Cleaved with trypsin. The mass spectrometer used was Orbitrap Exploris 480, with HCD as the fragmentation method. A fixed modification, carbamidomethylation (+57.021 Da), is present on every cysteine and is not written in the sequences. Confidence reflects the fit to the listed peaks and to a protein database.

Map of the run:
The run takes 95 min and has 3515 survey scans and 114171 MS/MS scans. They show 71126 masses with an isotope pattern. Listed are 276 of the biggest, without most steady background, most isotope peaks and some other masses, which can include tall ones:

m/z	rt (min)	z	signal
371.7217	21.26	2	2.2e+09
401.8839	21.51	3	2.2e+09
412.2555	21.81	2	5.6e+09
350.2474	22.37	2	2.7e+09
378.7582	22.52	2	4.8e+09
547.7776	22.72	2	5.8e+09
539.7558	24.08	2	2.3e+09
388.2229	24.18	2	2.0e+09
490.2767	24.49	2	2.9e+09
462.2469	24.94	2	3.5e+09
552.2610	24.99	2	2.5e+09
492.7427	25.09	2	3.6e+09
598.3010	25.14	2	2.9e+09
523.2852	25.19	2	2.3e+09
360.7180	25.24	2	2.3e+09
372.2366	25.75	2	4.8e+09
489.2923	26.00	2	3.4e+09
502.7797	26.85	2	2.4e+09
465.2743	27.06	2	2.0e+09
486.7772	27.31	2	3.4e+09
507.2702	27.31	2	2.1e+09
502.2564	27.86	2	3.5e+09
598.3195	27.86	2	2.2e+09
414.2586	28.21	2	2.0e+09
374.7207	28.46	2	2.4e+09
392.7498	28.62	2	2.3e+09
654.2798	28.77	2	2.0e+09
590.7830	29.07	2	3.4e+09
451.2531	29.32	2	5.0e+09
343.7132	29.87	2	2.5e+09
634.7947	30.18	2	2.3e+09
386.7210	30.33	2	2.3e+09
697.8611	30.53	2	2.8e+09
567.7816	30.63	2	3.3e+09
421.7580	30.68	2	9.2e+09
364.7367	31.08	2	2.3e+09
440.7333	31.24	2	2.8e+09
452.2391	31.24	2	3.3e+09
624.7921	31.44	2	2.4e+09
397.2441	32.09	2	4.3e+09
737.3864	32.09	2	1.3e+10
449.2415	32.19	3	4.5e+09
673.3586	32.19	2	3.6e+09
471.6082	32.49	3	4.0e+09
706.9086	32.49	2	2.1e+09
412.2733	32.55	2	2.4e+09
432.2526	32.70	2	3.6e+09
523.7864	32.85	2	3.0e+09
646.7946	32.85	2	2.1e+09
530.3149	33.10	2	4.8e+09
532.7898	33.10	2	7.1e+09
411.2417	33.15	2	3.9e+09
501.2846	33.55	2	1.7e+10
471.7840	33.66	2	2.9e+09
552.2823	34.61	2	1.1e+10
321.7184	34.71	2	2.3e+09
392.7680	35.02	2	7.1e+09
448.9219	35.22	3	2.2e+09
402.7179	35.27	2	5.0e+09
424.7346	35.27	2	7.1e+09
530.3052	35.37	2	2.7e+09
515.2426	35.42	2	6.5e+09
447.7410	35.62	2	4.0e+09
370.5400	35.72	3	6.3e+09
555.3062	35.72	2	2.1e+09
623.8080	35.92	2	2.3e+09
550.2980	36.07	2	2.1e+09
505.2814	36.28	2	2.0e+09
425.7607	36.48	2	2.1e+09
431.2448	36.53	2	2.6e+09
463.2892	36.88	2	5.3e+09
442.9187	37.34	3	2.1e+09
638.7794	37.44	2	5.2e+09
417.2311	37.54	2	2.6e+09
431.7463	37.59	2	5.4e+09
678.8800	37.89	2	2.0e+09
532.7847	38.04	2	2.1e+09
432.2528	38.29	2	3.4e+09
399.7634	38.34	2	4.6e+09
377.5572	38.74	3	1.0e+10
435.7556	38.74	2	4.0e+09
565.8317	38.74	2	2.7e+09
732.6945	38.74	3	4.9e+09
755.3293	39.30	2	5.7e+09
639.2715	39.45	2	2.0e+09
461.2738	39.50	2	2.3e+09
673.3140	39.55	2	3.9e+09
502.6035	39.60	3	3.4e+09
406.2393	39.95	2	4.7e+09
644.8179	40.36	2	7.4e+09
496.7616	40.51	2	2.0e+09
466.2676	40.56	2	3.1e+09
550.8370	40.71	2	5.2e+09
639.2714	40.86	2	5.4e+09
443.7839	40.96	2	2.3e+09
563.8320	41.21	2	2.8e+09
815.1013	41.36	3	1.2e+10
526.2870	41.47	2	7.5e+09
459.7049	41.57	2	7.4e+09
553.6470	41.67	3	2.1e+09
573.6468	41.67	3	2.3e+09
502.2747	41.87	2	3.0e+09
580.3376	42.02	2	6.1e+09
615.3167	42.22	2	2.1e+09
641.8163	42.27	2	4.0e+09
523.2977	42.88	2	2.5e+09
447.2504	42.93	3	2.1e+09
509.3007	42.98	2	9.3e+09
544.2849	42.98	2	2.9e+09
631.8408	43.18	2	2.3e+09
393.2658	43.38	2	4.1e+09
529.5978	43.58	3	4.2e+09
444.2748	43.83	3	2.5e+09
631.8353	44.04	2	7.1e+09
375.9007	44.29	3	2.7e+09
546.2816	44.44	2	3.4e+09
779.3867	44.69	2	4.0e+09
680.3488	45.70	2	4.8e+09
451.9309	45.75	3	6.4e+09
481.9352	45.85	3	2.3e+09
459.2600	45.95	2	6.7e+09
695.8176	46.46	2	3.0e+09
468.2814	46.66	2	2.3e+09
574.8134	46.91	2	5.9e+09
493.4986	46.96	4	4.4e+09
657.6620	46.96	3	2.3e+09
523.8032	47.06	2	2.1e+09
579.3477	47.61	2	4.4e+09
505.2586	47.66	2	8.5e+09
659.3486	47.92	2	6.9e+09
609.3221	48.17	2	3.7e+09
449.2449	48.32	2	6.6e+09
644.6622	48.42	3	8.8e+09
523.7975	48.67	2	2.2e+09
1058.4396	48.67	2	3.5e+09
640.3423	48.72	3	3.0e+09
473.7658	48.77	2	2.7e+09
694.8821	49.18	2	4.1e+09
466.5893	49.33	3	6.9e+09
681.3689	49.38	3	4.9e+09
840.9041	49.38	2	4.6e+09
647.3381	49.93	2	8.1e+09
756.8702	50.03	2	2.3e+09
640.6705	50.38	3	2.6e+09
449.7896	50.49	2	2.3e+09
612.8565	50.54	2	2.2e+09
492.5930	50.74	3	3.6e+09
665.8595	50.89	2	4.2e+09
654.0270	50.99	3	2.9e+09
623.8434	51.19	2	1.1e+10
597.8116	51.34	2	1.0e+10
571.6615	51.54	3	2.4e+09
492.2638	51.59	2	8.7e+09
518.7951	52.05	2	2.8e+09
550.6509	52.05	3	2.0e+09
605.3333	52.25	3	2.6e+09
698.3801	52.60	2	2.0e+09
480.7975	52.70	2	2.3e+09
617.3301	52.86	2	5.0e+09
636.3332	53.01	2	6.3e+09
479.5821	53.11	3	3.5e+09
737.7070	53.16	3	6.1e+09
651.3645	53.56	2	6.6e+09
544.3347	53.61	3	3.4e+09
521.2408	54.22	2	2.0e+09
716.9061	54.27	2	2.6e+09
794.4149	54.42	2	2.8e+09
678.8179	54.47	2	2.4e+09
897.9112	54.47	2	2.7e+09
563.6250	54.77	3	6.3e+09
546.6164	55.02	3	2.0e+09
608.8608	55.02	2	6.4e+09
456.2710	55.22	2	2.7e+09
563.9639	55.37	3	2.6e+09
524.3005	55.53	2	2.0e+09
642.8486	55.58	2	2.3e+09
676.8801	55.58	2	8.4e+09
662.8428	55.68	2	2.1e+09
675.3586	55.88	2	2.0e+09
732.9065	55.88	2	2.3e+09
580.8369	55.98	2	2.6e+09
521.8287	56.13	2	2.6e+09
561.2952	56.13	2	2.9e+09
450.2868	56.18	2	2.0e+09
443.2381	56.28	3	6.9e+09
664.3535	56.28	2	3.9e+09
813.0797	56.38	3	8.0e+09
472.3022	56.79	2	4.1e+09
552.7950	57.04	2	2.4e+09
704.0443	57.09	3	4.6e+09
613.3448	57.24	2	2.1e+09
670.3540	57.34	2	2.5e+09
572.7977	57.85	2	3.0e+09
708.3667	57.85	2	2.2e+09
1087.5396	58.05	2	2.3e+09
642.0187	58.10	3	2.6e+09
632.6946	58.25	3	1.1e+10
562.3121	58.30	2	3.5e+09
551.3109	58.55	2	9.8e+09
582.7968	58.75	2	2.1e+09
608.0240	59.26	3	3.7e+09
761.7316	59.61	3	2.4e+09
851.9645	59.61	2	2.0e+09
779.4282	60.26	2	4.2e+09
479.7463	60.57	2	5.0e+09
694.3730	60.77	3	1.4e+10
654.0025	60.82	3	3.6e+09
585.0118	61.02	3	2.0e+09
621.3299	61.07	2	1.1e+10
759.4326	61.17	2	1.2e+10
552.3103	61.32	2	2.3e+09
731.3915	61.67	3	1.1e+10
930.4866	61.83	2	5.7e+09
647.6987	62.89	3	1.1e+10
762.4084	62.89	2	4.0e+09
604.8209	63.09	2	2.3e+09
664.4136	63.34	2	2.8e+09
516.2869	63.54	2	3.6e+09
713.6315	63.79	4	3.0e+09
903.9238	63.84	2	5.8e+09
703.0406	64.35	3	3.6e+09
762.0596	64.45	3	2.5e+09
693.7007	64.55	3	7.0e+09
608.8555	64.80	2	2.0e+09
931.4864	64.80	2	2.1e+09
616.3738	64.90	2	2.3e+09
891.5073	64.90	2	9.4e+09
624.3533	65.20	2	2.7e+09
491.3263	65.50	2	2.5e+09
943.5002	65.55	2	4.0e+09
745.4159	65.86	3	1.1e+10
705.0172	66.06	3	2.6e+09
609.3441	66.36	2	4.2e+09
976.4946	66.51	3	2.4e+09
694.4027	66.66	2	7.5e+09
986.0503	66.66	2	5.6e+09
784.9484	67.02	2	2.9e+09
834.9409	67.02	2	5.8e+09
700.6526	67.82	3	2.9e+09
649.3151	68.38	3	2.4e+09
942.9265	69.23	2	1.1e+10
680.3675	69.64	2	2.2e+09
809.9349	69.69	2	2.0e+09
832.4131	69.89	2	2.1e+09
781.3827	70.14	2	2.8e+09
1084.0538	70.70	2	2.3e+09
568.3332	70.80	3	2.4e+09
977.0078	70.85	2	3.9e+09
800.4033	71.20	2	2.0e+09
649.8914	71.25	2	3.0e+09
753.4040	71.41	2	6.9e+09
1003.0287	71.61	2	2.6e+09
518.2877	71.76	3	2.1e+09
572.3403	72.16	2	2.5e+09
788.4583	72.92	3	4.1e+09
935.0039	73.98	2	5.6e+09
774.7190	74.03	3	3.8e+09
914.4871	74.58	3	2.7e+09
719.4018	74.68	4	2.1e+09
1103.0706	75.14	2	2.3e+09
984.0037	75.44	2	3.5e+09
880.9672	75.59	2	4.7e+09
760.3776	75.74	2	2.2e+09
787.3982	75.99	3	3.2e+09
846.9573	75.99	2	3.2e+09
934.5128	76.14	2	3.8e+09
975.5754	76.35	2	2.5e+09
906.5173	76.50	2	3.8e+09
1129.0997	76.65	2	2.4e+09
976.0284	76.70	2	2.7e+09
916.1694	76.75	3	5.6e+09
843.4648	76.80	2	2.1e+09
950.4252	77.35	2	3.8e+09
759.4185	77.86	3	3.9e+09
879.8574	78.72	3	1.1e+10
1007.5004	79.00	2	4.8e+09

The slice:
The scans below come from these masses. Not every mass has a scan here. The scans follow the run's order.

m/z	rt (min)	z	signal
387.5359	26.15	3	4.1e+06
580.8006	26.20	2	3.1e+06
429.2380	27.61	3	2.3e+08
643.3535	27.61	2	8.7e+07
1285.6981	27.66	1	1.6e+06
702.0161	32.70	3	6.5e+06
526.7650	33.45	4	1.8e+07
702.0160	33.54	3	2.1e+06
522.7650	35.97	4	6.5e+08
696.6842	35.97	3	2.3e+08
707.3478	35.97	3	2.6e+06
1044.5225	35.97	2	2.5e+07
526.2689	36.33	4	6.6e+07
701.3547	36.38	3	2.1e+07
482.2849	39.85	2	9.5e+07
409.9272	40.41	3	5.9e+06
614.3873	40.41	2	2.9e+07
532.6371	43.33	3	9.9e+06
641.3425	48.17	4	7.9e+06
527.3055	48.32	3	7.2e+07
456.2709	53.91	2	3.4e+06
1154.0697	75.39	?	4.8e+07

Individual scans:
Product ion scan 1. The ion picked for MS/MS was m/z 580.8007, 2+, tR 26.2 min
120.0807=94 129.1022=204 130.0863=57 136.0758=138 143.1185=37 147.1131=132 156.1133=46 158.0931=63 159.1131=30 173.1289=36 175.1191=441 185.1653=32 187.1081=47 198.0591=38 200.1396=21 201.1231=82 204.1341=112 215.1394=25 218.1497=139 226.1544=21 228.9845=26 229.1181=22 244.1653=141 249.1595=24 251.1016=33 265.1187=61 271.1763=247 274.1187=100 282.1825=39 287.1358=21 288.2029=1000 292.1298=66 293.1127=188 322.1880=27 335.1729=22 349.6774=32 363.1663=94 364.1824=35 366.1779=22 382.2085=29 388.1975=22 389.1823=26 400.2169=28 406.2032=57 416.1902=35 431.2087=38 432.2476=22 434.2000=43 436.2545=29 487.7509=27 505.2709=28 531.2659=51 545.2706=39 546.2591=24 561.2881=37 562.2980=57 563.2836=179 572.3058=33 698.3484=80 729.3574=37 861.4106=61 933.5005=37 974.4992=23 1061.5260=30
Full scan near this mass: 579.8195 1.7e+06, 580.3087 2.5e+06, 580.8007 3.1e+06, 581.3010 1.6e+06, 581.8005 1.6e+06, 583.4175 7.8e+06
Explained peaks: 147.1131 = y1 +K; 204.1341 = y2 +G; 432.2476 = y4 +VE; 561.2881 = y5 +E; 698.3484 = y6 +H; 349.6774 = y6^2; 861.4106 = y7 +Y; 431.2087 = y7^2; 974.4992 = y8 +L; 487.7509 = y8^2; 1061.5260 = y9 +S; 531.2659 = y9^2; 187.1081 = b2 +VS; 729.3574 = b6; 129.1022 = y1-H2O; 130.0863 = y1-NH3; 282.1825 = b3-H2O; 159.1131 = a2; 136.0758 = immonium Y
Hits:
1. VSLYHEVEGK: 99%

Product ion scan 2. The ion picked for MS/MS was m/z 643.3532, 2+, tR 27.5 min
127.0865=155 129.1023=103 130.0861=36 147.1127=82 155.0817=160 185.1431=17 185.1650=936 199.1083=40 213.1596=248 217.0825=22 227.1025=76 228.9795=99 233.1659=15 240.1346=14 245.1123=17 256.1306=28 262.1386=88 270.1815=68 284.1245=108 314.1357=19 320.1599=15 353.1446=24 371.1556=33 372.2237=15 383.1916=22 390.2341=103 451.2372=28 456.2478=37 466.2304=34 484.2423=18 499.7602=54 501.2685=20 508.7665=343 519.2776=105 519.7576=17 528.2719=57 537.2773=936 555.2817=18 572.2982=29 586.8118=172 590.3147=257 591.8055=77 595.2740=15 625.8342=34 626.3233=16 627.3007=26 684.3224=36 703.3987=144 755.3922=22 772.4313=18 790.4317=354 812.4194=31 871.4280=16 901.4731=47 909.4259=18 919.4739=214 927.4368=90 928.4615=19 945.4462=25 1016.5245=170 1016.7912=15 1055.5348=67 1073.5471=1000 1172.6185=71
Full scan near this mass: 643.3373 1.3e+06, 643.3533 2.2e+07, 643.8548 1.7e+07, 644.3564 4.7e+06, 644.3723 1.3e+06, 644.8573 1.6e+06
Explained peaks: 147.1127 = y1 +K; 262.1386 = y2 +D; 390.2341 = y3 +K; 519.2776 = y4 +E; 590.3147 = y5 +A; 703.3987 = y6 +L; 790.4317 = y7 +S; 919.4739 = y8 +E; 1016.5245 = y9 +P; 508.7665 = y9^2; 1073.5471 = y10 +G; 537.2773 = y10^2; 1172.6185 = y11 +V; 586.8118 = y11^2; 213.1596 = b2 +LV; 270.1815 = b3 +G; 129.1023 = y1-H2O; 130.0861 = y1-NH3; 245.1123 = y2-NH3; 372.2237 = y3-H2O; 501.2685 = y4-H2O; 572.2982 = y5-H2O; 451.2372 = y8-H2O^2; 499.7602 = y9-H2O^2; 1055.5348 = y10-H2O; 528.2719 = y10-H2O^2; 185.1650 = a2; 127.0865 = int(GP-CO); 155.0817 = int(GP); 199.1083 = int(PE-CO); 217.0825 = int(ES); 227.1025 = int(PE); 284.1245 = int(GPE); 314.1357 = int(PES); 371.1556 = int(GPES); 383.1916 = int(VGPE); 627.3007 = int(PESLAE)
Hits:
1. LVGPESLAEKDK: 99%

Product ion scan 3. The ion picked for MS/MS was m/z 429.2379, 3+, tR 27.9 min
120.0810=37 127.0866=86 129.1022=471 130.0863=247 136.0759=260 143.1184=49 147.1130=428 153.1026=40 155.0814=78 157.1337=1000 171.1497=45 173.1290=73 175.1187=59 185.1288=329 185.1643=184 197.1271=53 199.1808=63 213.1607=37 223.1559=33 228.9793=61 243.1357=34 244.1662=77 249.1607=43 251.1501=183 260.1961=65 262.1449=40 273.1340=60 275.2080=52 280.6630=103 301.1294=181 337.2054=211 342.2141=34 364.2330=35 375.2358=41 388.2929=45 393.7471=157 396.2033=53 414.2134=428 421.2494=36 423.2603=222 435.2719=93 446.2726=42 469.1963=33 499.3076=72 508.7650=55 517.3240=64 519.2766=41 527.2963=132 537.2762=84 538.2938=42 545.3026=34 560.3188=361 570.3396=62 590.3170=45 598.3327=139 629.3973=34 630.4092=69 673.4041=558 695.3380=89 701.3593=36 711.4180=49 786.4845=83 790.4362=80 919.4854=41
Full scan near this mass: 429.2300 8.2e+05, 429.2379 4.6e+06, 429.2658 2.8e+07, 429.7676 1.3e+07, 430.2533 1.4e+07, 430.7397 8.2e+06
The same neutral mass as scan 2, at another charge and at about the same time. The peaks in common include that scan's y1, y2, y4, y5, y7, y8, y9^2 and y10^2.
Explained peaks: 147.1130 = y1 +K; 262.1449 = y2 +D; 519.2766 = y4 +EK; 590.3170 = y5 +A; 790.4362 = y7 +SL; 919.4854 = y8 +E; 508.7650 = y9^2 +P; 537.2762 = y10^2 +G; 213.1607 = b2 +LV; 129.1022 = y1-H2O; 130.0863 = y1-NH3; 185.1643 = a2
Hits:
1. LVGPESLAEKDK: 99%

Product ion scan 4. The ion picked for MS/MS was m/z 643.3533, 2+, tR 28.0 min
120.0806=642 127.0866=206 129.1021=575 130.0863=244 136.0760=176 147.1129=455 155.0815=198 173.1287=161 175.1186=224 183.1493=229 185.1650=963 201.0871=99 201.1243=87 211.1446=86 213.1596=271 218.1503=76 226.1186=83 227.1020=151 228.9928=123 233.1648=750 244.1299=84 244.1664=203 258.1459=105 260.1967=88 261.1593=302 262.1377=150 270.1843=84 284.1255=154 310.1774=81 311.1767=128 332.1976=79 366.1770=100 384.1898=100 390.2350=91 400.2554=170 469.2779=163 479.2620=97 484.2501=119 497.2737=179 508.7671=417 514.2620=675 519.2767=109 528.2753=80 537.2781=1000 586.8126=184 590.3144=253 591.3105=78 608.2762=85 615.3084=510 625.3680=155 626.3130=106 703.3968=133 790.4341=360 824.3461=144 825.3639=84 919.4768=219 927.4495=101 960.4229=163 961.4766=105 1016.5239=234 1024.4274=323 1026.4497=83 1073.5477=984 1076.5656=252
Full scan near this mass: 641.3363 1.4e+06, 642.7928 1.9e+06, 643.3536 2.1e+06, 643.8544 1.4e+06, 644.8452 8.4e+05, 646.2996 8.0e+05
Same neutral mass as scan 3, in a different charge state and at about the same time. Shared peaks include that scan's y1, y2, y4, y5, y7, y8, y9^2 and y10^2.
Explained peaks: 147.1129 = y1 +K; 262.1377 = y2 +D; 390.2350 = y3 +K; 519.2767 = y4 +E; 590.3144 = y5 +A; 703.3968 = y6 +L; 790.4341 = y7 +S; 919.4768 = y8 +E; 1016.5239 = y9 +P; 508.7671 = y9^2; 1073.5477 = y10 +G; 537.2781 = y10^2; 586.8126 = y11^2 +V; 213.1596 = b2 +LV; 270.1843 = b3 +G; 129.1021 = y1-H2O; 130.0863 = y1-NH3; 244.1299 = y2-H2O; 528.2753 = y10-H2O^2; 185.1650 = a2; 127.0866 = int(GP-CO); 155.0815 = int(GP); 173.1287 = int(SL-CO); 201.0871 = int(AE); 201.1243 = int(SL); 227.1020 = int(PE); 258.1459 = int(EK); 284.1255 = int(GPE)
Hits:
1. LVGPESLAEKDK: 99%

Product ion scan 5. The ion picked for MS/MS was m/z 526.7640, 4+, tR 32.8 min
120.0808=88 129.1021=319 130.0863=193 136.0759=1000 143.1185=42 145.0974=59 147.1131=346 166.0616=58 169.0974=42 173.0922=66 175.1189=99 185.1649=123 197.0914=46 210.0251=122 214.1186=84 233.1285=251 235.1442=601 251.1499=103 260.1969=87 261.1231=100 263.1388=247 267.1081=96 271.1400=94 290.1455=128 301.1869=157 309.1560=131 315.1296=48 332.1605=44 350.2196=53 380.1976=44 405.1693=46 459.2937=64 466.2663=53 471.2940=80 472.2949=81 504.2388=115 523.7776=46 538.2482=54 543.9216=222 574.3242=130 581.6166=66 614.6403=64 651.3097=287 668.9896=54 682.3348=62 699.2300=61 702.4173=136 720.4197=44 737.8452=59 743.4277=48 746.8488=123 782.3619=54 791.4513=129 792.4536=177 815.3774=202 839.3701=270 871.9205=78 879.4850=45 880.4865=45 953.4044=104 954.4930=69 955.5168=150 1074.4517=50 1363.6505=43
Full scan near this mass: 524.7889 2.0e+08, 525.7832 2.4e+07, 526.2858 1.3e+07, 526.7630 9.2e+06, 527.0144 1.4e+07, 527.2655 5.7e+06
Explained peaks: 147.1131 = y1 +K; 260.1969 = y2 +L; 459.2937 = y4 +QA; 574.3242 = y5 +D; 702.4173 = y6 +K; 466.2663 = y8^2 +TQ; 523.7776 = y9^2 +D; 1363.6505 = y11 +W(+15.99)D; 682.3348 = y11^2; 746.8488 = y12^2 +E; 815.3774 = y13^2 +H; 543.9216 = y13^3; 871.9205 = y14^2 +I; 581.6166 = y14^3; 614.6403 = y15^3 +V; 668.9896 = y16^3 +Y; 263.1388 = b2 +VY; 129.1021 = y1-H2O; 130.0863 = y1-NH3; 737.8452 = y12-H2O^2; 235.1442 = a2; 251.1499 = int(IH); 267.1081 = int(HE); 315.1296 = int(DQA); 350.2196 = int(VIH); 136.0759 = immonium Y
Hits:
1. VYVIHEW(+15.99)DDTQKDQALK: 75%

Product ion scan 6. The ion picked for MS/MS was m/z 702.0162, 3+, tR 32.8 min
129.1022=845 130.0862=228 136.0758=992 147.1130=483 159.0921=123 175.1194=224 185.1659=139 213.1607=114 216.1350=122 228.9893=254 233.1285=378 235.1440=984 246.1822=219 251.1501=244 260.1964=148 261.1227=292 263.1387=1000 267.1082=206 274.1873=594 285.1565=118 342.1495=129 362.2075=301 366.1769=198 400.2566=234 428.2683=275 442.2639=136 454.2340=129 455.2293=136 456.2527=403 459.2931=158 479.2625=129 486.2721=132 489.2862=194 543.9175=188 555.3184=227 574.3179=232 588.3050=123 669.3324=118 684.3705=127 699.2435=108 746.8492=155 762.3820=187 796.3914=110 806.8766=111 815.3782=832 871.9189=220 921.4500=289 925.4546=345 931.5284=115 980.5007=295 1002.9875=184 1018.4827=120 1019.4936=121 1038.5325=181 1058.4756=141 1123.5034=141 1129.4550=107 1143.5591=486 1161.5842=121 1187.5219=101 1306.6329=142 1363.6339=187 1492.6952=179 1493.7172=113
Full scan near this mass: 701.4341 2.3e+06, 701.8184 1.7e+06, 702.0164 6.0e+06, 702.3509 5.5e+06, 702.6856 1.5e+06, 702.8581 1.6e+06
Explained peaks: 147.1130 = y1 +K; 260.1964 = y2 +L; 459.2931 = y4 +QA; 574.3179 = y5 +D; 931.5284 = y8 +TQK; 1161.5842 = y10 +DD; 1363.6339 = y11 +W(+15.99); 1492.6952 = y12 +E; 746.8492 = y12^2; 815.3782 = y13^2 +H; 871.9189 = y14^2 +I; 921.4500 = y15^2 +V; 1002.9875 = y16^2 +Y; 263.1387 = b2 +VY; 362.2075 = b3 +V; 129.1022 = y1-H2O; 130.0862 = y1-NH3; 442.2639 = y4-NH3; 1143.5591 = y10-H2O; 925.4546 = b7-H2O; 235.1440 = a2; 185.1659 = int(VI-CO); 213.1607 = int(VI); 251.1501 = int(IH); 267.1082 = int(HE); 479.2625 = int(VIHE); 136.0758 = immonium Y; 159.0921 = immonium W
Hits:
1. VYVIHEW(+15.99)DDTQKDQALK: 90%

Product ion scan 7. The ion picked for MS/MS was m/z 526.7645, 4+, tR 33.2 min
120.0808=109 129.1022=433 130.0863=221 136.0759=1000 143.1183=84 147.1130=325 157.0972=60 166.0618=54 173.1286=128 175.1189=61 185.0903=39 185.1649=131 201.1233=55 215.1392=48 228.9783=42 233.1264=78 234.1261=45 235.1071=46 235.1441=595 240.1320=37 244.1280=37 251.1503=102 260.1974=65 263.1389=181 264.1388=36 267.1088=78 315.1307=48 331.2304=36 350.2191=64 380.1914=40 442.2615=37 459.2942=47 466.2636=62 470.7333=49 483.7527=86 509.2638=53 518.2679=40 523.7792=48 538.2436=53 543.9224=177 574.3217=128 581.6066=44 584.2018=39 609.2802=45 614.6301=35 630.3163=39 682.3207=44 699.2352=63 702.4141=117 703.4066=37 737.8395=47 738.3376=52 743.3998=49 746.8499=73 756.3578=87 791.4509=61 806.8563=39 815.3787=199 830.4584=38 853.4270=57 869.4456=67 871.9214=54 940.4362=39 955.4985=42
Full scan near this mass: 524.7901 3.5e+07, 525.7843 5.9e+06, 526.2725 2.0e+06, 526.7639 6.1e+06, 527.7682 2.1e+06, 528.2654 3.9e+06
The same neutral mass as scan 6, in a different charge state and at about the same time. Shared peaks include that scan's b2, y1, y2, y4, y5, y12^2, y13^2 and y14^2.
Explained peaks: 147.1130 = y1 +K; 260.1974 = y2 +L; 331.2304 = y3 +A; 459.2942 = y4 +Q; 574.3217 = y5 +D; 702.4141 = y6 +K; 466.2636 = y8^2 +TQ; 523.7792 = y9^2 +D; 682.3207 = y11^2 +W(+15.99)D; 746.8499 = y12^2 +E; 815.3787 = y13^2 +H; 543.9224 = y13^3; 871.9214 = y14^2 +I; 614.6301 = y15^3 +V; 263.1389 = b2 +VY; 129.1022 = y1-H2O; 130.0863 = y1-NH3; 442.2615 = y4-NH3; 737.8395 = y12-H2O^2; 738.3376 = y12-NH3^2; 806.8563 = y13-NH3^2; 235.1441 = a2; 244.1280 = int(KD); 251.1503 = int(IH); 267.1088 = int(HE); 315.1307 = int(DQA); 350.2191 = int(VIH); 380.1914 = int(IHE); 136.0759 = immonium Y
Hits:
1. VYVIHEW(+15.99)DDTQKDQALK: 70%

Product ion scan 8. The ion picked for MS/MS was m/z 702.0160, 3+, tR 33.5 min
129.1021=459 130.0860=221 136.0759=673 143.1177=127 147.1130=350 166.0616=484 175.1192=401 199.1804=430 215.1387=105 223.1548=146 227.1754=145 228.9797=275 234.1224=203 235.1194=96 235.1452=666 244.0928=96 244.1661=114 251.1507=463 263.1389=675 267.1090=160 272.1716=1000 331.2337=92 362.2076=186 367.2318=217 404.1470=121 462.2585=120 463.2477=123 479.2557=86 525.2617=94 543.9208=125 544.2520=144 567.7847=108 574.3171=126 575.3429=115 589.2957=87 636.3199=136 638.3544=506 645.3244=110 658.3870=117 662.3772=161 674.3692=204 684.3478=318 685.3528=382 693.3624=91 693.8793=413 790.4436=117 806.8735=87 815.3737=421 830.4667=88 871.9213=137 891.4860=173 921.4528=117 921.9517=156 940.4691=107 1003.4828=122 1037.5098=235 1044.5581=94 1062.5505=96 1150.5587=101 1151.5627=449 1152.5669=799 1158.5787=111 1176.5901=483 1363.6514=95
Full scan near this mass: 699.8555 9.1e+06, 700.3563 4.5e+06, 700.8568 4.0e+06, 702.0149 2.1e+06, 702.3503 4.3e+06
Explained peaks: no assignments
Hits: unassigned

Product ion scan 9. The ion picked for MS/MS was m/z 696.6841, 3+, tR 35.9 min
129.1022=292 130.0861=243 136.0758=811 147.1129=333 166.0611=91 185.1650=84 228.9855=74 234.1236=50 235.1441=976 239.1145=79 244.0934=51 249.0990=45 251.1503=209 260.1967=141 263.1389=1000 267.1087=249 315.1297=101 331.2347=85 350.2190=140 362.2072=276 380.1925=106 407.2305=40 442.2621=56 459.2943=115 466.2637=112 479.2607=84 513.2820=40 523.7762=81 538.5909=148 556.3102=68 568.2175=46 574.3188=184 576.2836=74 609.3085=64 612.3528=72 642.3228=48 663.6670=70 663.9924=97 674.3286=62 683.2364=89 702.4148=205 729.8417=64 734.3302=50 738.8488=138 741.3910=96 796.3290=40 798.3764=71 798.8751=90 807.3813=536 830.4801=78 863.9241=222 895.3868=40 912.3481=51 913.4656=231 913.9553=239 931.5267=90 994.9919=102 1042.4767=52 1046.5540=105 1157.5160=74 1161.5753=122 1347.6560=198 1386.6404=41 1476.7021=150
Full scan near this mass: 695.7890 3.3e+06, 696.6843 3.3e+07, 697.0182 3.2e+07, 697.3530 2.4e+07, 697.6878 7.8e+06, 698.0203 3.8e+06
Relative to scan 6, this peptide measures about 16.00 Da lighter. Shared peaks include scan 6's b2, b3, y1, y2, y4, y5, y8 and y10. Moved by the same mass, divided by the ion's charge: that scan's y11 to 1347.6560, y12 to 1476.7021, y12^2 to 738.8488, y13^2 to 807.3813, y14^2 to 863.9241.
Explained peaks: 147.1129 = y1 +K; 260.1967 = y2 +L; 331.2347 = y3 +A; 459.2943 = y4 +Q; 574.3188 = y5 +D; 702.4148 = y6 +K; 830.4801 = y7 +Q; 931.5267 = y8 +T; 466.2637 = y8^2; 1046.5540 = y9 +D; 523.7762 = y9^2; 1161.5753 = y10 +D; 1347.6560 = y11 +W; 674.3286 = y11^2; 1476.7021 = y12 +E; 738.8488 = y12^2; 807.3813 = y13^2 +H; 863.9241 = y14^2 +I; 576.2836 = y14^3; 913.4656 = y15^2 +V; 609.3085 = y15^3; 994.9919 = y16^2 +Y; 663.6670 = y16^3; 263.1389 = b2 +VY; 362.2072 = b3 +V; 612.3528 = b5 +IH; 741.3910 = b6 +E; 1157.5160 = b9 +WDD; 1386.6404 = b11 +TQ; 129.1022 = y1-H2O; 130.0861 = y1-NH3; 442.2621 = y4-NH3; 556.3102 = y5-H2O; 407.2305 = y7-NH3^2; 729.8417 = y12-H2O^2; 798.3764 = y13-H2O^2; 798.8751 = y13-NH3^2; 235.1441 = a2; 239.1145 = int(HE-CO); 244.0934 = int(DQ); 249.0990 = int(HE-H2O); 251.1503 = int(IH); 267.1087 = int(HE); 315.1297 = int(DQA); 350.2190 = int(VIH); 380.1925 = int(IHE); 479.2607 = int(VIHE); 513.2820 = int(YVIH); 568.2175 = int(HEWD); 136.0758 = immonium Y
Hits:
1. VYVIHEWDDTQKDQALK: 99%

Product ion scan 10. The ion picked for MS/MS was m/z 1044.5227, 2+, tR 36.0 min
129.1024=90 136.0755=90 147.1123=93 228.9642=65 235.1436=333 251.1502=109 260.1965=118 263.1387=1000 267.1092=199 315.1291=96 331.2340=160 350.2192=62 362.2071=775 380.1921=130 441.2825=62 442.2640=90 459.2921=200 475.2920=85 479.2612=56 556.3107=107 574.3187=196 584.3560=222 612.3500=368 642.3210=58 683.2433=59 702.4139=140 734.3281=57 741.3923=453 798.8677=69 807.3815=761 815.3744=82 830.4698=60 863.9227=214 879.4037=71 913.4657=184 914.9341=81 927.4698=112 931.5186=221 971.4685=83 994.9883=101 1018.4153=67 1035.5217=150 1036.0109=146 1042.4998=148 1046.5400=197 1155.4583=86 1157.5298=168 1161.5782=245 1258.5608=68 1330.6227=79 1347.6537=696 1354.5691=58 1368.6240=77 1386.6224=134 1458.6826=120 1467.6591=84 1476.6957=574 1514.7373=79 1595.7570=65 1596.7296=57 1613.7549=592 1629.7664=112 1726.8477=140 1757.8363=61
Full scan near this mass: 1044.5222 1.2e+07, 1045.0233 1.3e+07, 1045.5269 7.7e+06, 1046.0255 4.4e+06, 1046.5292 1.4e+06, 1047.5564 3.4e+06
Same neutral mass as scan 9, at another charge and at about the same time. Recurring here: that scan's y9, y10, y11, y12, y13^2, y14^2, y15^2 and y16^2.
Explained peaks: 147.1123 = y1 +K; 260.1965 = y2 +L; 331.2340 = y3 +A; 459.2921 = y4 +Q; 574.3187 = y5 +D; 702.4139 = y6 +K; 830.4698 = y7 +Q; 931.5186 = y8 +T; 1046.5400 = y9 +D; 1161.5782 = y10 +D; 1347.6537 = y11 +W; 1476.6957 = y12 +E; 1613.7549 = y13 +H; 807.3815 = y13^2; 1726.8477 = y14 +I; 863.9227 = y14^2; 913.4657 = y15^2 +V; 994.9883 = y16^2 +Y; 263.1387 = b2 +VY; 362.2071 = b3 +V; 475.2920 = b4 +I; 612.3500 = b5 +H; 741.3923 = b6 +E; 927.4698 = b7 +W; 1042.4998 = b8 +D; 1157.5298 = b9 +D; 1258.5608 = b10 +T; 1386.6224 = b11 +Q; 1514.7373 = b12 +K; 1629.7664 = b13 +D; 815.3744 = b13^2; 879.4037 = b14^2 +Q; 914.9341 = b15^2 +A; 971.4685 = b16^2 +L; 129.1024 = y1-H2O; 441.2825 = y4-H2O; 442.2640 = y4-NH3; 556.3107 = y5-H2O; 1330.6227 = y11-NH3; 1458.6826 = y12-H2O; 1595.7570 = y13-H2O; 1596.7296 = y13-NH3; 798.8677 = y13-NH3^2; 1368.6240 = b11-H2O; 235.1436 = a2; 584.3560 = a5; 1035.5217 = prec-H2O^2; 1036.0109 = prec-NH3^2; 251.1502 = int(IH); 267.1092 = int(HE); 315.1291 = int(DQA); 350.2192 = int(VIH); 380.1921 = int(IHE); 479.2612 = int(VIHE); 136.0755 = immonium Y
Hits:
1. VYVIHEWDDTQKDQALK: 99%

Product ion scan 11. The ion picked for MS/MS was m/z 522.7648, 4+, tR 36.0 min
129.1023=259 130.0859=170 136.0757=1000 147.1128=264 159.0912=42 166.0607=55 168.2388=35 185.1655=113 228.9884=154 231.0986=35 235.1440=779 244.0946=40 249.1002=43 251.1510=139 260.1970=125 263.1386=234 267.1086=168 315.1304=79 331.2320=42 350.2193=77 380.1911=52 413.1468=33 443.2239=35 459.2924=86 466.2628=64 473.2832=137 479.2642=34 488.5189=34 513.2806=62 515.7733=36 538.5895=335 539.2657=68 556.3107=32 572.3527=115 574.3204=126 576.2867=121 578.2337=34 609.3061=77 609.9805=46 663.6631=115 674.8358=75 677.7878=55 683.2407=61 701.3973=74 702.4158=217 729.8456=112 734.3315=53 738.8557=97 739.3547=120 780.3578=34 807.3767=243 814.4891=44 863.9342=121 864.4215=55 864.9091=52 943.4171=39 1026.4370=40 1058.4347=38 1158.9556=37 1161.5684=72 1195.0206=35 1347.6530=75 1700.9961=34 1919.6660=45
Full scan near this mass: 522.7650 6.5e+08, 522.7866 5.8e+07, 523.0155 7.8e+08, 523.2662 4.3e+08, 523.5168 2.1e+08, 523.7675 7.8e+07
Same neutral mass as scan 9, in a different charge state and at about the same time. The peaks in common include scan 9's y10, y11, y12^2, y13^2, y14^2, y14^3, y15^3 and y16^3.
Explained peaks: 147.1128 = y1 +K; 260.1970 = y2 +L; 331.2320 = y3 +A; 459.2924 = y4 +Q; 574.3204 = y5 +D; 702.4158 = y6 +K; 466.2628 = y8^2 +TQ; 1161.5684 = y10 +DD; 1347.6530 = y11 +W; 738.8557 = y12^2 +E; 807.3767 = y13^2 +H; 538.5895 = y13^3; 863.9342 = y14^2 +I; 576.2867 = y14^3; 609.3061 = y15^3 +V; 663.6631 = y16^3 +Y; 263.1386 = b2 +VY; 129.1023 = y1-H2O; 130.0859 = y1-NH3; 556.3107 = y5-H2O; 729.8456 = y12-H2O^2; 235.1440 = a2; 244.0946 = int(DQ); 249.1002 = int(HE-H2O); 251.1510 = int(IH); 267.1086 = int(HE); 315.1304 = int(DQA); 350.2193 = int(VIH); 380.1911 = int(IHE); 443.2239 = int(KDQA); 479.2642 = int(VIHE); 513.2806 = int(YVIH); 136.0757 = immonium Y; 159.0912 = immonium W; 739.3547 = y12^2 13C
Hits:
1. VYVIHEWDDTQKDQALK: 99%

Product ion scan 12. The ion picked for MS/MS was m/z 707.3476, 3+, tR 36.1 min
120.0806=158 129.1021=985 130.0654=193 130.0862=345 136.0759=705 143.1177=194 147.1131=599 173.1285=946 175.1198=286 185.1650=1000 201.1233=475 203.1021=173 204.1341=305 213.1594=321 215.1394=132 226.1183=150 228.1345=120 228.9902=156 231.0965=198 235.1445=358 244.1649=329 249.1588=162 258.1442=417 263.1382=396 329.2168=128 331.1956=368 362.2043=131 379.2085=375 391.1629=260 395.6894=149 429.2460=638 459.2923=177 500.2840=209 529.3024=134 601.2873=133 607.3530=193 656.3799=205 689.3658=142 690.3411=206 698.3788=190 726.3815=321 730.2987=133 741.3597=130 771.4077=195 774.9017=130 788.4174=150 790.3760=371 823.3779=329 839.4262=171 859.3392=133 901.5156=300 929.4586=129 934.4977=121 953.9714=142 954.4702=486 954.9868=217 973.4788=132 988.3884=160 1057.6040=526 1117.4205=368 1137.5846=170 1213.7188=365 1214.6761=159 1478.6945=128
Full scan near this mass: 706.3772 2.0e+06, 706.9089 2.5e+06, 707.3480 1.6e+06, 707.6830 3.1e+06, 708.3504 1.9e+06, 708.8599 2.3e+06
Explained peaks: 147.1131 = y1 +K; 459.2923 = y4 +QAL; 823.3779 = y13^2; 929.4586 = y15^2 +VI; 263.1382 = b2 +VY; 362.2043 = b3 +V; 129.1021 = y1-H2O; 130.0862 = y1-NH3; 235.1445 = a2; 136.0759 = immonium Y
Hits:
1. VYVIHEW(+31.99)DDTQKDQALK: 35%

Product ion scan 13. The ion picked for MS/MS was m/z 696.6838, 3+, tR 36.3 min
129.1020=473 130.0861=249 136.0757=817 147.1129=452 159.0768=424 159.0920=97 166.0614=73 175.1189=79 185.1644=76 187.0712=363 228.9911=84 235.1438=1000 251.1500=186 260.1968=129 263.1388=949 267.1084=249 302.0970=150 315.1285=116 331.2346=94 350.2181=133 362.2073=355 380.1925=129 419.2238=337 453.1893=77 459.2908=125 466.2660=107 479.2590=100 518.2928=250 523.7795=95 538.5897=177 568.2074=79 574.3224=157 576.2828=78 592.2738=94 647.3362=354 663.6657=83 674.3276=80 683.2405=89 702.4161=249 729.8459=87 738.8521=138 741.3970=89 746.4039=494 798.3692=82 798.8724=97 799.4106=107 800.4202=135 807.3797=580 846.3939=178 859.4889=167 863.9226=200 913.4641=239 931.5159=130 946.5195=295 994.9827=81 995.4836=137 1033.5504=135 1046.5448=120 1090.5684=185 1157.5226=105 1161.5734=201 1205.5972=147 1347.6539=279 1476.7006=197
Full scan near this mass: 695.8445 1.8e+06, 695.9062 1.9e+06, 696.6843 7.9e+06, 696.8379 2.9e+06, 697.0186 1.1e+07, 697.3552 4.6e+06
The same neutral mass as scan 11, at another charge and at about the same time. Shared peaks include scan 11's y8^2, y10, y11, y12^2, y13^2, y14^2, y14^3 and y16^3.
Explained peaks: 147.1129 = y1 +K; 260.1968 = y2 +L; 331.2346 = y3 +A; 459.2908 = y4 +Q; 574.3224 = y5 +D; 702.4161 = y6 +K; 931.5159 = y8 +TQ; 466.2660 = y8^2; 1046.5448 = y9 +D; 523.7795 = y9^2; 1161.5734 = y10 +D; 1347.6539 = y11 +W; 674.3276 = y11^2; 1476.7006 = y12 +E; 738.8521 = y12^2; 807.3797 = y13^2 +H; 863.9226 = y14^2 +I; 576.2828 = y14^3; 913.4641 = y15^2 +V; 994.9827 = y16^2 +Y; 663.6657 = y16^3; 263.1388 = b2 +VY; 362.2073 = b3 +V; 741.3970 = b6 +IHE; 1157.5226 = b9 +WDD; 129.1020 = y1-H2O; 130.0861 = y1-NH3; 729.8459 = y12-H2O^2; 798.3692 = y13-H2O^2; 798.8724 = y13-NH3^2; 235.1438 = a2; 251.1500 = int(IH); 267.1084 = int(HE); 315.1285 = int(DQA); 350.2181 = int(VIH); 380.1925 = int(IHE); 453.1893 = int(HEW); 479.2590 = int(VIHE); 136.0757 = immonium Y; 159.0920 = immonium W; 995.4836 = y16^2 13C
Hits:
1. VYVIHEWDDTQKDQALK: 99%

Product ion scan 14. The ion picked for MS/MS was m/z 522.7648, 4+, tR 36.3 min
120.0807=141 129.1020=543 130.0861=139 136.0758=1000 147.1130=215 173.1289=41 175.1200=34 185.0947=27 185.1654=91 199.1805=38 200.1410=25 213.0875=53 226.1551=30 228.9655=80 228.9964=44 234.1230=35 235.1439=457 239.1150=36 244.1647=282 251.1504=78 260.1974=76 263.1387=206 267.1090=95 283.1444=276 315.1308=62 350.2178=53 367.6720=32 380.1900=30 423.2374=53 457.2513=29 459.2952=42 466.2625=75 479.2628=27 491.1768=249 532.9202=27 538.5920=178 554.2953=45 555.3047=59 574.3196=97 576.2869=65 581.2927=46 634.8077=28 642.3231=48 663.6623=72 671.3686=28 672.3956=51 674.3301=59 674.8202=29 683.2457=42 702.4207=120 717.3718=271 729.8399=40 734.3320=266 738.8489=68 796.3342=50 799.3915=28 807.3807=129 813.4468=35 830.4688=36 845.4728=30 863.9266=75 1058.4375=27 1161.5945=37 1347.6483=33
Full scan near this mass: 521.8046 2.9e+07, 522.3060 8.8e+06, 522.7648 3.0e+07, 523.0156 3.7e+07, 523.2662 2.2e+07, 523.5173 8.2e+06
The same precursor as scan 11 and at about the same time. Recurring here: scan 11's y10, y11, y12^2, y13^2, y13^3, y14^2, y14^3 and y16^3.
Explained peaks: 147.1130 = y1 +K; 260.1974 = y2 +L; 459.2952 = y4 +QA; 574.3196 = y5 +D; 702.4207 = y6 +K; 830.4688 = y7 +Q; 466.2625 = y8^2 +T; 1161.5945 = y10 +DD; 581.2927 = y10^2; 1347.6483 = y11 +W; 674.3301 = y11^2; 738.8489 = y12^2 +E; 807.3807 = y13^2 +H; 538.5920 = y13^3; 863.9266 = y14^2 +I; 576.2869 = y14^3; 663.6623 = y16^3 +YV; 263.1387 = b2 +VY; 129.1020 = y1-H2O; 130.0861 = y1-NH3; 813.4468 = y7-NH3; 457.2513 = y8-H2O^2; 729.8399 = y12-H2O^2; 235.1439 = a2; 239.1150 = int(HE-CO); 251.1504 = int(IH); 267.1090 = int(HE); 315.1308 = int(DQA); 350.2178 = int(VIH); 380.1900 = int(IHE); 479.2628 = int(VIHE); 136.0758 = immonium Y
Hits:
1. VYVIHEWDDTQKDQALK: 99%

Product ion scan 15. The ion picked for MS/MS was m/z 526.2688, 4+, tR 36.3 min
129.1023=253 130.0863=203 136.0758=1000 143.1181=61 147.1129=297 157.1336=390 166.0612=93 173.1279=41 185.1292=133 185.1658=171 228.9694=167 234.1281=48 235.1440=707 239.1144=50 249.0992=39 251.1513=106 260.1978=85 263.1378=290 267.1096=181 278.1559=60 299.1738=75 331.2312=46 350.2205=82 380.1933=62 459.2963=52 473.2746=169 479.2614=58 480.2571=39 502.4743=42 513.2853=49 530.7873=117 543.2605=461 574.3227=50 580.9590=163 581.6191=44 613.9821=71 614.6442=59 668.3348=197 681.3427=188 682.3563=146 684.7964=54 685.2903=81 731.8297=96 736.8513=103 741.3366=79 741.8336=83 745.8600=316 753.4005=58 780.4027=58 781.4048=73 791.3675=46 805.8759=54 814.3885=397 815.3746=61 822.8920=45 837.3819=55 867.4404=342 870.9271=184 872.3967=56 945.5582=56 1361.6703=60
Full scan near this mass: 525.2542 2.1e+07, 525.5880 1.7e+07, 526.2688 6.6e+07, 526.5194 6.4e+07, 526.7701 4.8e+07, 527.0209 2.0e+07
Compared with scan 10, the neutral mass is about 14.02 Da heavier. Recurring here: scan 10's b2, y1, y2, y3, y4 and y5. Shifted by that mass, divided by the ion's charge: scan 10's y11 to 1361.6703, y13^2 to 814.3885, y14^2 to 870.9271.
Explained peaks: 147.1129 = y1 +K; 260.1978 = y2 +L; 331.2312 = y3 +A; 459.2963 = y4 +Q; 574.3227 = y5 +D; 473.2746 = y8^2 +TQK(+14.02); 530.7873 = y9^2 +D; 1361.6703 = y11 +WD; 681.3427 = y11^2; 745.8600 = y12^2 +E; 814.3885 = y13^2 +H; 543.2605 = y13^3; 870.9271 = y14^2 +I; 580.9590 = y14^3; 613.9821 = y15^3 +V; 668.3348 = y16^3 +Y; 263.1378 = b2 +VY; 129.1023 = y1-H2O; 130.0863 = y1-NH3; 736.8513 = y12-H2O^2; 805.8759 = y13-NH3^2; 235.1440 = a2; 157.1336 = int(AL-CO); 185.1292 = int(AL); 239.1144 = int(HE-CO); 249.0992 = int(HE-H2O); 251.1513 = int(IH); 267.1096 = int(HE); 350.2205 = int(VIH); 380.1933 = int(IHE); 479.2614 = int(VIHE); 513.2853 = int(YVIH); 136.0758 = immonium Y
Hits:
1. VYVIHEWDDTQK(+14.02)DQALK: 80%

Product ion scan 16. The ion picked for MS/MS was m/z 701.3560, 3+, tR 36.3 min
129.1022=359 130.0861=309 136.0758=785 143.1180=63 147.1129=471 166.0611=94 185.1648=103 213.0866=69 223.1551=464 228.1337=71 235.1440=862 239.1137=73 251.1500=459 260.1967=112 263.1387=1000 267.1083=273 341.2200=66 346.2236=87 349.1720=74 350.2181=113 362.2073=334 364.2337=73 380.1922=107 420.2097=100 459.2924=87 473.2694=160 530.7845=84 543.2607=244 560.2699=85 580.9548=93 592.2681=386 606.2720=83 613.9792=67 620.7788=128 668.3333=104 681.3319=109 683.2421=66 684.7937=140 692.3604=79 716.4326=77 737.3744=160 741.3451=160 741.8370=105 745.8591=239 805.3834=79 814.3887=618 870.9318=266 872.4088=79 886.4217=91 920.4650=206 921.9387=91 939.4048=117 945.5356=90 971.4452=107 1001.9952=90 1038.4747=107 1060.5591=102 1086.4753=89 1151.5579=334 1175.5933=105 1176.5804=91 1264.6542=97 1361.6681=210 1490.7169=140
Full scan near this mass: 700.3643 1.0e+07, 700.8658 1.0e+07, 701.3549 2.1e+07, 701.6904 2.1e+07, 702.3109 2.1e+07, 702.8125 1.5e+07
Compared with scan 10, this peptide measures about 14.02 Da heavier. The peaks in common include scan 10's b2, b3, y1, y2 and y4. Moved by the same mass, divided by the ion's charge: that scan's b14^2 to 886.4217, b15^2 to 921.9387, y6 to 716.4326, y8 to 945.5356, y9 to 1060.5591.
Explained peaks: 147.1129 = y1 +K; 260.1967 = y2 +L; 459.2924 = y4 +QA; 716.4326 = y6 +K(+14.02)D; 945.5356 = y8 +TQ; 473.2694 = y8^2; 1060.5591 = y9 +D; 530.7845 = y9^2; 1175.5933 = y10 +D; 1361.6681 = y11 +W; 681.3319 = y11^2; 1490.7169 = y12 +E; 745.8591 = y12^2; 814.3887 = y13^2 +H; 870.9318 = y14^2 +I; 580.9548 = y14^3; 920.4650 = y15^2 +V; 613.9792 = y15^3; 1001.9952 = y16^2 +Y; 668.3333 = y16^3; 263.1387 = b2 +VY; 362.2073 = b3 +V; 886.4217 = b14^2; 921.9387 = b15^2 +A; 129.1022 = y1-H2O; 130.0861 = y1-NH3; 805.3834 = y13-H2O^2; 620.7788 = b10-H2O^2; 235.1440 = a2; 223.1551 = int(IH-CO); 239.1137 = int(HE-CO); 251.1500 = int(IH); 267.1083 = int(HE); 350.2181 = int(VIH); 380.1922 = int(IHE); 136.0758 = immonium Y
Hits:
1. VYVIHEWDDTQK(+14.02)DQALK: 55%
2. VYVIHEWDDTQKD(+14.02)QALK: 35%

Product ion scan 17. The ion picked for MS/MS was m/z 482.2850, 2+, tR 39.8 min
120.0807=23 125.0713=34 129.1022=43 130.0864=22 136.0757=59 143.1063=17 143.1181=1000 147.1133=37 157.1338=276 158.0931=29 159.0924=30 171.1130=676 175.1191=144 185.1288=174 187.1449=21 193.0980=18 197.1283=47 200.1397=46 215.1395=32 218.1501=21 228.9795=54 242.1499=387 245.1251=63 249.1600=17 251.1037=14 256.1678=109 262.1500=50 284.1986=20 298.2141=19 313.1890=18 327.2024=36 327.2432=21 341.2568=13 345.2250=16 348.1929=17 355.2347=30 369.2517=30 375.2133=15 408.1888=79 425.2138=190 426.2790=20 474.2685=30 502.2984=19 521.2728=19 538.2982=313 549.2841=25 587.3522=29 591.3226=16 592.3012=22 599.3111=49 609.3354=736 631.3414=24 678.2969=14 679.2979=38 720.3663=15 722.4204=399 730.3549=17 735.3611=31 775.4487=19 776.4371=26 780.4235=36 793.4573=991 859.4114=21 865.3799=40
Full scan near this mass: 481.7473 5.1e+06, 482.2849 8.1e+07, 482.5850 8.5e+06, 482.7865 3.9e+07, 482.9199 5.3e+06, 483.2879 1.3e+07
Explained peaks: 175.1191 = y1 +R; 262.1500 = y2 +S; 425.2138 = y3 +Y; 538.2982 = y4 +L; 609.3354 = y5 +A; 722.4204 = y6 +L; 793.4573 = y7 +A; 171.1130 = b2 +AV; 242.1499 = b3 +A; 355.2347 = b4 +L; 158.0931 = y1-NH3; 245.1251 = y2-NH3; 408.1888 = y3-NH3; 521.2728 = y4-NH3; 591.3226 = y5-H2O; 775.4487 = y7-H2O; 776.4371 = y7-NH3; 143.1181 = a2; 157.1338 = int(AL-CO); 185.1288 = int(AL); 251.1037 = int(YS); 256.1678 = int(ALA); 284.1986 = int(VAL); 298.2141 = int(LAL); 348.1929 = int(ALY); 369.2517 = int(ALAL); 136.0757 = immonium Y
Hits:
1. AVALALYSR: 99%

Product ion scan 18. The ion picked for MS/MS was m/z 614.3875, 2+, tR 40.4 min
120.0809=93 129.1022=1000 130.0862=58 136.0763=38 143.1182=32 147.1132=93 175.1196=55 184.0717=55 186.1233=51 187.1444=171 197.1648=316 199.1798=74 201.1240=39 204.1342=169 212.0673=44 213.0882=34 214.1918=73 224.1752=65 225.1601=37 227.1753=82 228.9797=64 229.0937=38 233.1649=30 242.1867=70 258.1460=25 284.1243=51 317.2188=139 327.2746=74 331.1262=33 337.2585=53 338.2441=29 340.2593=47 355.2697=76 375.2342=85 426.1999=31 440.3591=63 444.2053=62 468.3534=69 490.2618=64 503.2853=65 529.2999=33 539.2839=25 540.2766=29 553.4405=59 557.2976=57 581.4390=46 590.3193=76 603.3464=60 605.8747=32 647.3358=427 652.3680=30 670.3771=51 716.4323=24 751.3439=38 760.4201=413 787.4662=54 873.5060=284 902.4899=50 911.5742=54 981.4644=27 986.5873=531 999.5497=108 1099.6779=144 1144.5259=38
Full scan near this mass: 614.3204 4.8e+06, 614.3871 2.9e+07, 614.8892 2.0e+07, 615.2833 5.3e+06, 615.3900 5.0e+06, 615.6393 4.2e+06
Explained peaks: 147.1132 = y1 +K; 204.1342 = y2 +G; 317.2188 = y3 +L; 503.2853 = y5 +GE; 590.3193 = y6 +S; 647.3358 = y7 +G; 760.4201 = y8 +L; 873.5060 = y9 +L; 986.5873 = y10 +L; 1099.6779 = y11 +I; 242.1867 = b2 +KI; 355.2697 = b3 +L; 468.3534 = b4 +L; 581.4390 = b5 +L; 129.1022 = y1-H2O; 130.0862 = y1-NH3; 186.1233 = y2-H2O; 224.1752 = b2-H2O; 225.1601 = b2-NH3; 337.2585 = b3-H2O; 338.2441 = b3-NH3; 214.1918 = a2; 327.2746 = a3; 440.3591 = a4; 553.4405 = a5; 605.8747 = prec-NH3^2; 199.1798 = int(IL-CO); 227.1753 = int(IL); 258.1460 = int(LGS); 331.1262 = int(GSGE); 340.2593 = int(ILL)
Hits:
1. KILLLGSGELGK: 99%

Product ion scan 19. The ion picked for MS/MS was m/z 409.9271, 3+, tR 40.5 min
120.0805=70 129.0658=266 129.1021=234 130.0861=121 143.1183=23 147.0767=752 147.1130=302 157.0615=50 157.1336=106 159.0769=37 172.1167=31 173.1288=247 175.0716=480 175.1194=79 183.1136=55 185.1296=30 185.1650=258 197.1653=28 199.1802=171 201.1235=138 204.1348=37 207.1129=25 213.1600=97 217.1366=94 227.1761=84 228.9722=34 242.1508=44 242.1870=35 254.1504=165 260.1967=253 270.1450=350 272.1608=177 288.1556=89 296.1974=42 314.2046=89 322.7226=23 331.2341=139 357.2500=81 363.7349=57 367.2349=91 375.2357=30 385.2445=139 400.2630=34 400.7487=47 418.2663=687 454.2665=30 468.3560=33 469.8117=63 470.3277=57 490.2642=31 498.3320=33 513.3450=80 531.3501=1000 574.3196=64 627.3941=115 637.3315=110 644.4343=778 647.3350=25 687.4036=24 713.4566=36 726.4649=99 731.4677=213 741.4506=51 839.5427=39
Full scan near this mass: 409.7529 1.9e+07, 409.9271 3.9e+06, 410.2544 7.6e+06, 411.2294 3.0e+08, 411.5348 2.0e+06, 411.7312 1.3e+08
Same neutral mass as scan 18, at another charge and at about the same time. The peaks in common include that scan's b2, b4, y1, y2 and y7.
Explained peaks: 147.1130 = y1 +K; 204.1348 = y2 +G; 647.3350 = y7; 242.1870 = b2 +KI; 468.3560 = b4 +LL; 129.1021 = y1-H2O; 130.0861 = y1-NH3
Hits:
1. KILLLGSGELGK: 90%

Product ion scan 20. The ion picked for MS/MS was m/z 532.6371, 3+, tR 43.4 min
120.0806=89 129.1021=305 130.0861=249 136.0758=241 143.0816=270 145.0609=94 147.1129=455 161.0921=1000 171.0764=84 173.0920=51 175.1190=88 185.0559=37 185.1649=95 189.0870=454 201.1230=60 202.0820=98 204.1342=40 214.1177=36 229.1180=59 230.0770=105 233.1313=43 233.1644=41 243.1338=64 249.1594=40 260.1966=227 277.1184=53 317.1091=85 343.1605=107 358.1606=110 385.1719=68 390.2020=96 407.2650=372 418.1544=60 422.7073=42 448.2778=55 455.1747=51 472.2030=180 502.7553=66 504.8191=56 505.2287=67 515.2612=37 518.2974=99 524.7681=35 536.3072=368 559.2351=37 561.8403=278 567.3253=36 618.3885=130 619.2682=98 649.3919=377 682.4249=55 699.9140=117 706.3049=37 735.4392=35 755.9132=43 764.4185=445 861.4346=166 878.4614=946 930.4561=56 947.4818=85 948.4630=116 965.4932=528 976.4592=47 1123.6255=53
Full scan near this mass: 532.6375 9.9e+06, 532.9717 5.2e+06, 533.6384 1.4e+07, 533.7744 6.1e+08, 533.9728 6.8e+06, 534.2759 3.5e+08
Explained peaks: 147.1129 = y1 +K; 204.1342 = y2 +G; 1123.6255 = y9; 129.1021 = y1-H2O; 130.0861 = y1-NH3; 185.1649 = a2; 136.0758 = immonium Y
Hits:
1. IVM(+15.99)IYQYRPVIGK: 90%

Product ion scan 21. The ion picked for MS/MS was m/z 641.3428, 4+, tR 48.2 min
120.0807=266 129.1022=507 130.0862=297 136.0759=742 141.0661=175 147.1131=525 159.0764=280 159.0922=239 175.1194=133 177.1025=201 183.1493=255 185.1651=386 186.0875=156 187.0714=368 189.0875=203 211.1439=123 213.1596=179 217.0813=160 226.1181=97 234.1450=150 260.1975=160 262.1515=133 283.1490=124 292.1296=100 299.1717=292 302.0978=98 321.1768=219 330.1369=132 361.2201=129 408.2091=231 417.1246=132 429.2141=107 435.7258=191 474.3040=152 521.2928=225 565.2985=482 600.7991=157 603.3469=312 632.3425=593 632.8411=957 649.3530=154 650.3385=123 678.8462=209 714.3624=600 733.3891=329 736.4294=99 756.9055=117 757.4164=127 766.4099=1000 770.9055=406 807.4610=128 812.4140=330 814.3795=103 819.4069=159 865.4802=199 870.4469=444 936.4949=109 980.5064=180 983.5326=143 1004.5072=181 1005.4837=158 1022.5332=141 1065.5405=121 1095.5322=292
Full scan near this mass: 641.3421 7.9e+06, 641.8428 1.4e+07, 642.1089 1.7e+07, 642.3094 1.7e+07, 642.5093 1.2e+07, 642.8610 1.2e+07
Explained peaks: 147.1131 = y1 +K; 234.1450 = y2 +S; 321.1768 = y3 +S; 408.2091 = y4 +S; 521.2928 = y5 +I; 649.3530 = y6 +Q; 812.4140 = y7 +Y; 600.7991 = b11^2; 650.3385 = b12^2 +V; 678.8462 = b13^2 +G; 714.3624 = b14^2 +A; 770.9055 = b15^2 +L; 129.1022 = y1-H2O; 130.0862 = y1-NH3; 177.1025 = a2; 120.0807 = immonium F; 136.0759 = immonium Y
Hits:
1. GFVVSHAHLDHVGALPIYQISSSK: 99%

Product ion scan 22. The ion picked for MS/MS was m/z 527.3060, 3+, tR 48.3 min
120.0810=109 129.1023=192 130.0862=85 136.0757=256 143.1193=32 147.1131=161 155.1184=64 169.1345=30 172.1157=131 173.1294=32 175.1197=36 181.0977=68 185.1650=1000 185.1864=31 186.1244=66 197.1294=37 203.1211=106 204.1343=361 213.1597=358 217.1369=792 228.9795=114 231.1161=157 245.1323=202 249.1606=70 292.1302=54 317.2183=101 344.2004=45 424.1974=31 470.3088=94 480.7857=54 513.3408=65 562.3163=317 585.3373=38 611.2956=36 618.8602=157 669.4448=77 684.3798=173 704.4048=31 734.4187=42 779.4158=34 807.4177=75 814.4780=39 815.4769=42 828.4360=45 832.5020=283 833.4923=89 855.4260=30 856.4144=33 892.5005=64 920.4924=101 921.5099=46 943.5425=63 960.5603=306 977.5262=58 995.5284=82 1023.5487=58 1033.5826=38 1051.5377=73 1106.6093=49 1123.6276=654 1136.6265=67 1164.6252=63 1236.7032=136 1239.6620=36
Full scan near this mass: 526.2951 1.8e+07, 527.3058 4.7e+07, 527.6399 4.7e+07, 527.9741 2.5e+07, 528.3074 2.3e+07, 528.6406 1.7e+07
Relative to scan 20, the neutral mass is about 15.99 Da lighter. Recurring here: scan 20's y1, y2 and y9.
Explained peaks: 147.1131 = y1 +K; 204.1343 = y2 +G; 317.2183 = y3 +I; 513.3408 = y5 +PV; 669.4448 = y6 +R; 832.5020 = y7 +Y; 960.5603 = y8 +Q; 480.7857 = y8^2; 1123.6276 = y9 +Y; 562.3163 = y9^2; 1236.7032 = y10 +I; 618.8602 = y10^2; 684.3798 = y11^2 +M; 213.1597 = b2 +IV; 344.2004 = b3 +M; 1164.6252 = b9; 129.1023 = y1-H2O; 130.0862 = y1-NH3; 186.1244 = y2-H2O; 815.4769 = y7-NH3; 943.5425 = y8-NH3; 1106.6093 = y9-NH3; 185.1650 = a2; 1136.6265 = a9; 169.1345 = int(PV-CO); 197.1294 = int(PV); 203.1211 = int(VM-CO); 217.1369 = int(MI-CO); 231.1161 = int(VM); 245.1323 = int(MI); 292.1302 = int(YQ); 611.2956 = int(YQYR); 136.0757 = immonium Y
Hits:
1. IVMIYQYRPVIGK: 99%

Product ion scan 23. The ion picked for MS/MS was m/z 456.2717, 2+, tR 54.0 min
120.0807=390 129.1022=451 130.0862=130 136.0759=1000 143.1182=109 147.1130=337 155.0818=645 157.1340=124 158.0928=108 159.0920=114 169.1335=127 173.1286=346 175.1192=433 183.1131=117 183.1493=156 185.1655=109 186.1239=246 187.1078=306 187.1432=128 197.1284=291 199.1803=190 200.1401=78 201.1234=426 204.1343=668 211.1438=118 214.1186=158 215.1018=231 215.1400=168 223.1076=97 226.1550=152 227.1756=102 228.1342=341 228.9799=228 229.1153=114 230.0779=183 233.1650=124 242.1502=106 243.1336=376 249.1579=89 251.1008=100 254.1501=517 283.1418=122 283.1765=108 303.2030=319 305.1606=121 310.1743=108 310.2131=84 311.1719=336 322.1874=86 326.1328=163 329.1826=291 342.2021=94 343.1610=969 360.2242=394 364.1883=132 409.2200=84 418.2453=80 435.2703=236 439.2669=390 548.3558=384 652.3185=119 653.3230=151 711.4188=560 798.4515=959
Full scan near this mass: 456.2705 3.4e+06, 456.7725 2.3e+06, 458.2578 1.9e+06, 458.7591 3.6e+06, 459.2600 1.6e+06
Explained peaks: no assignments
Hits: no peptide assigned

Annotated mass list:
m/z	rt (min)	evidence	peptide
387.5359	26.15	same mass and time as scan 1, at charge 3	VSLYHEVEGK
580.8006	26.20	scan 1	VSLYHEVEGK
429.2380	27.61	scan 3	LVGPESLAEKDK
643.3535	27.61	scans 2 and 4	LVGPESLAEKDK
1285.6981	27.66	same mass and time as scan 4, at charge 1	LVGPESLAEKDK
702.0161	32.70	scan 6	VYVIHEW(+15.99)DDTQKDQALK
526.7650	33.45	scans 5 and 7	VYVIHEW(+15.99)DDTQKDQALK (uncertain)
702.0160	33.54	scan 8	unlabelled
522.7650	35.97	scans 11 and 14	VYVIHEWDDTQKDQALK
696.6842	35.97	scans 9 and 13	VYVIHEWDDTQKDQALK
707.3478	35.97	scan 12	VYVIHEW(+31.99)DDTQKDQALK (only a guess)
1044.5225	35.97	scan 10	VYVIHEWDDTQKDQALK
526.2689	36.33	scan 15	VYVIHEWDDTQK(+14.02)DQALK (uncertain)
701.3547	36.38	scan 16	VYVIHEWDDTQK(+14.02)DQALK (site uncertain)
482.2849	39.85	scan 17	AVALALYSR
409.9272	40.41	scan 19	KILLLGSGELGK
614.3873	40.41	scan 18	KILLLGSGELGK
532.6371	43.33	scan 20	IVM(+15.99)IYQYRPVIGK
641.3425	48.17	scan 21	GFVVSHAHLDHVGALPIYQISSSK
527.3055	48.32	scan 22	IVMIYQYRPVIGK
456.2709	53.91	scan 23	unlabelled
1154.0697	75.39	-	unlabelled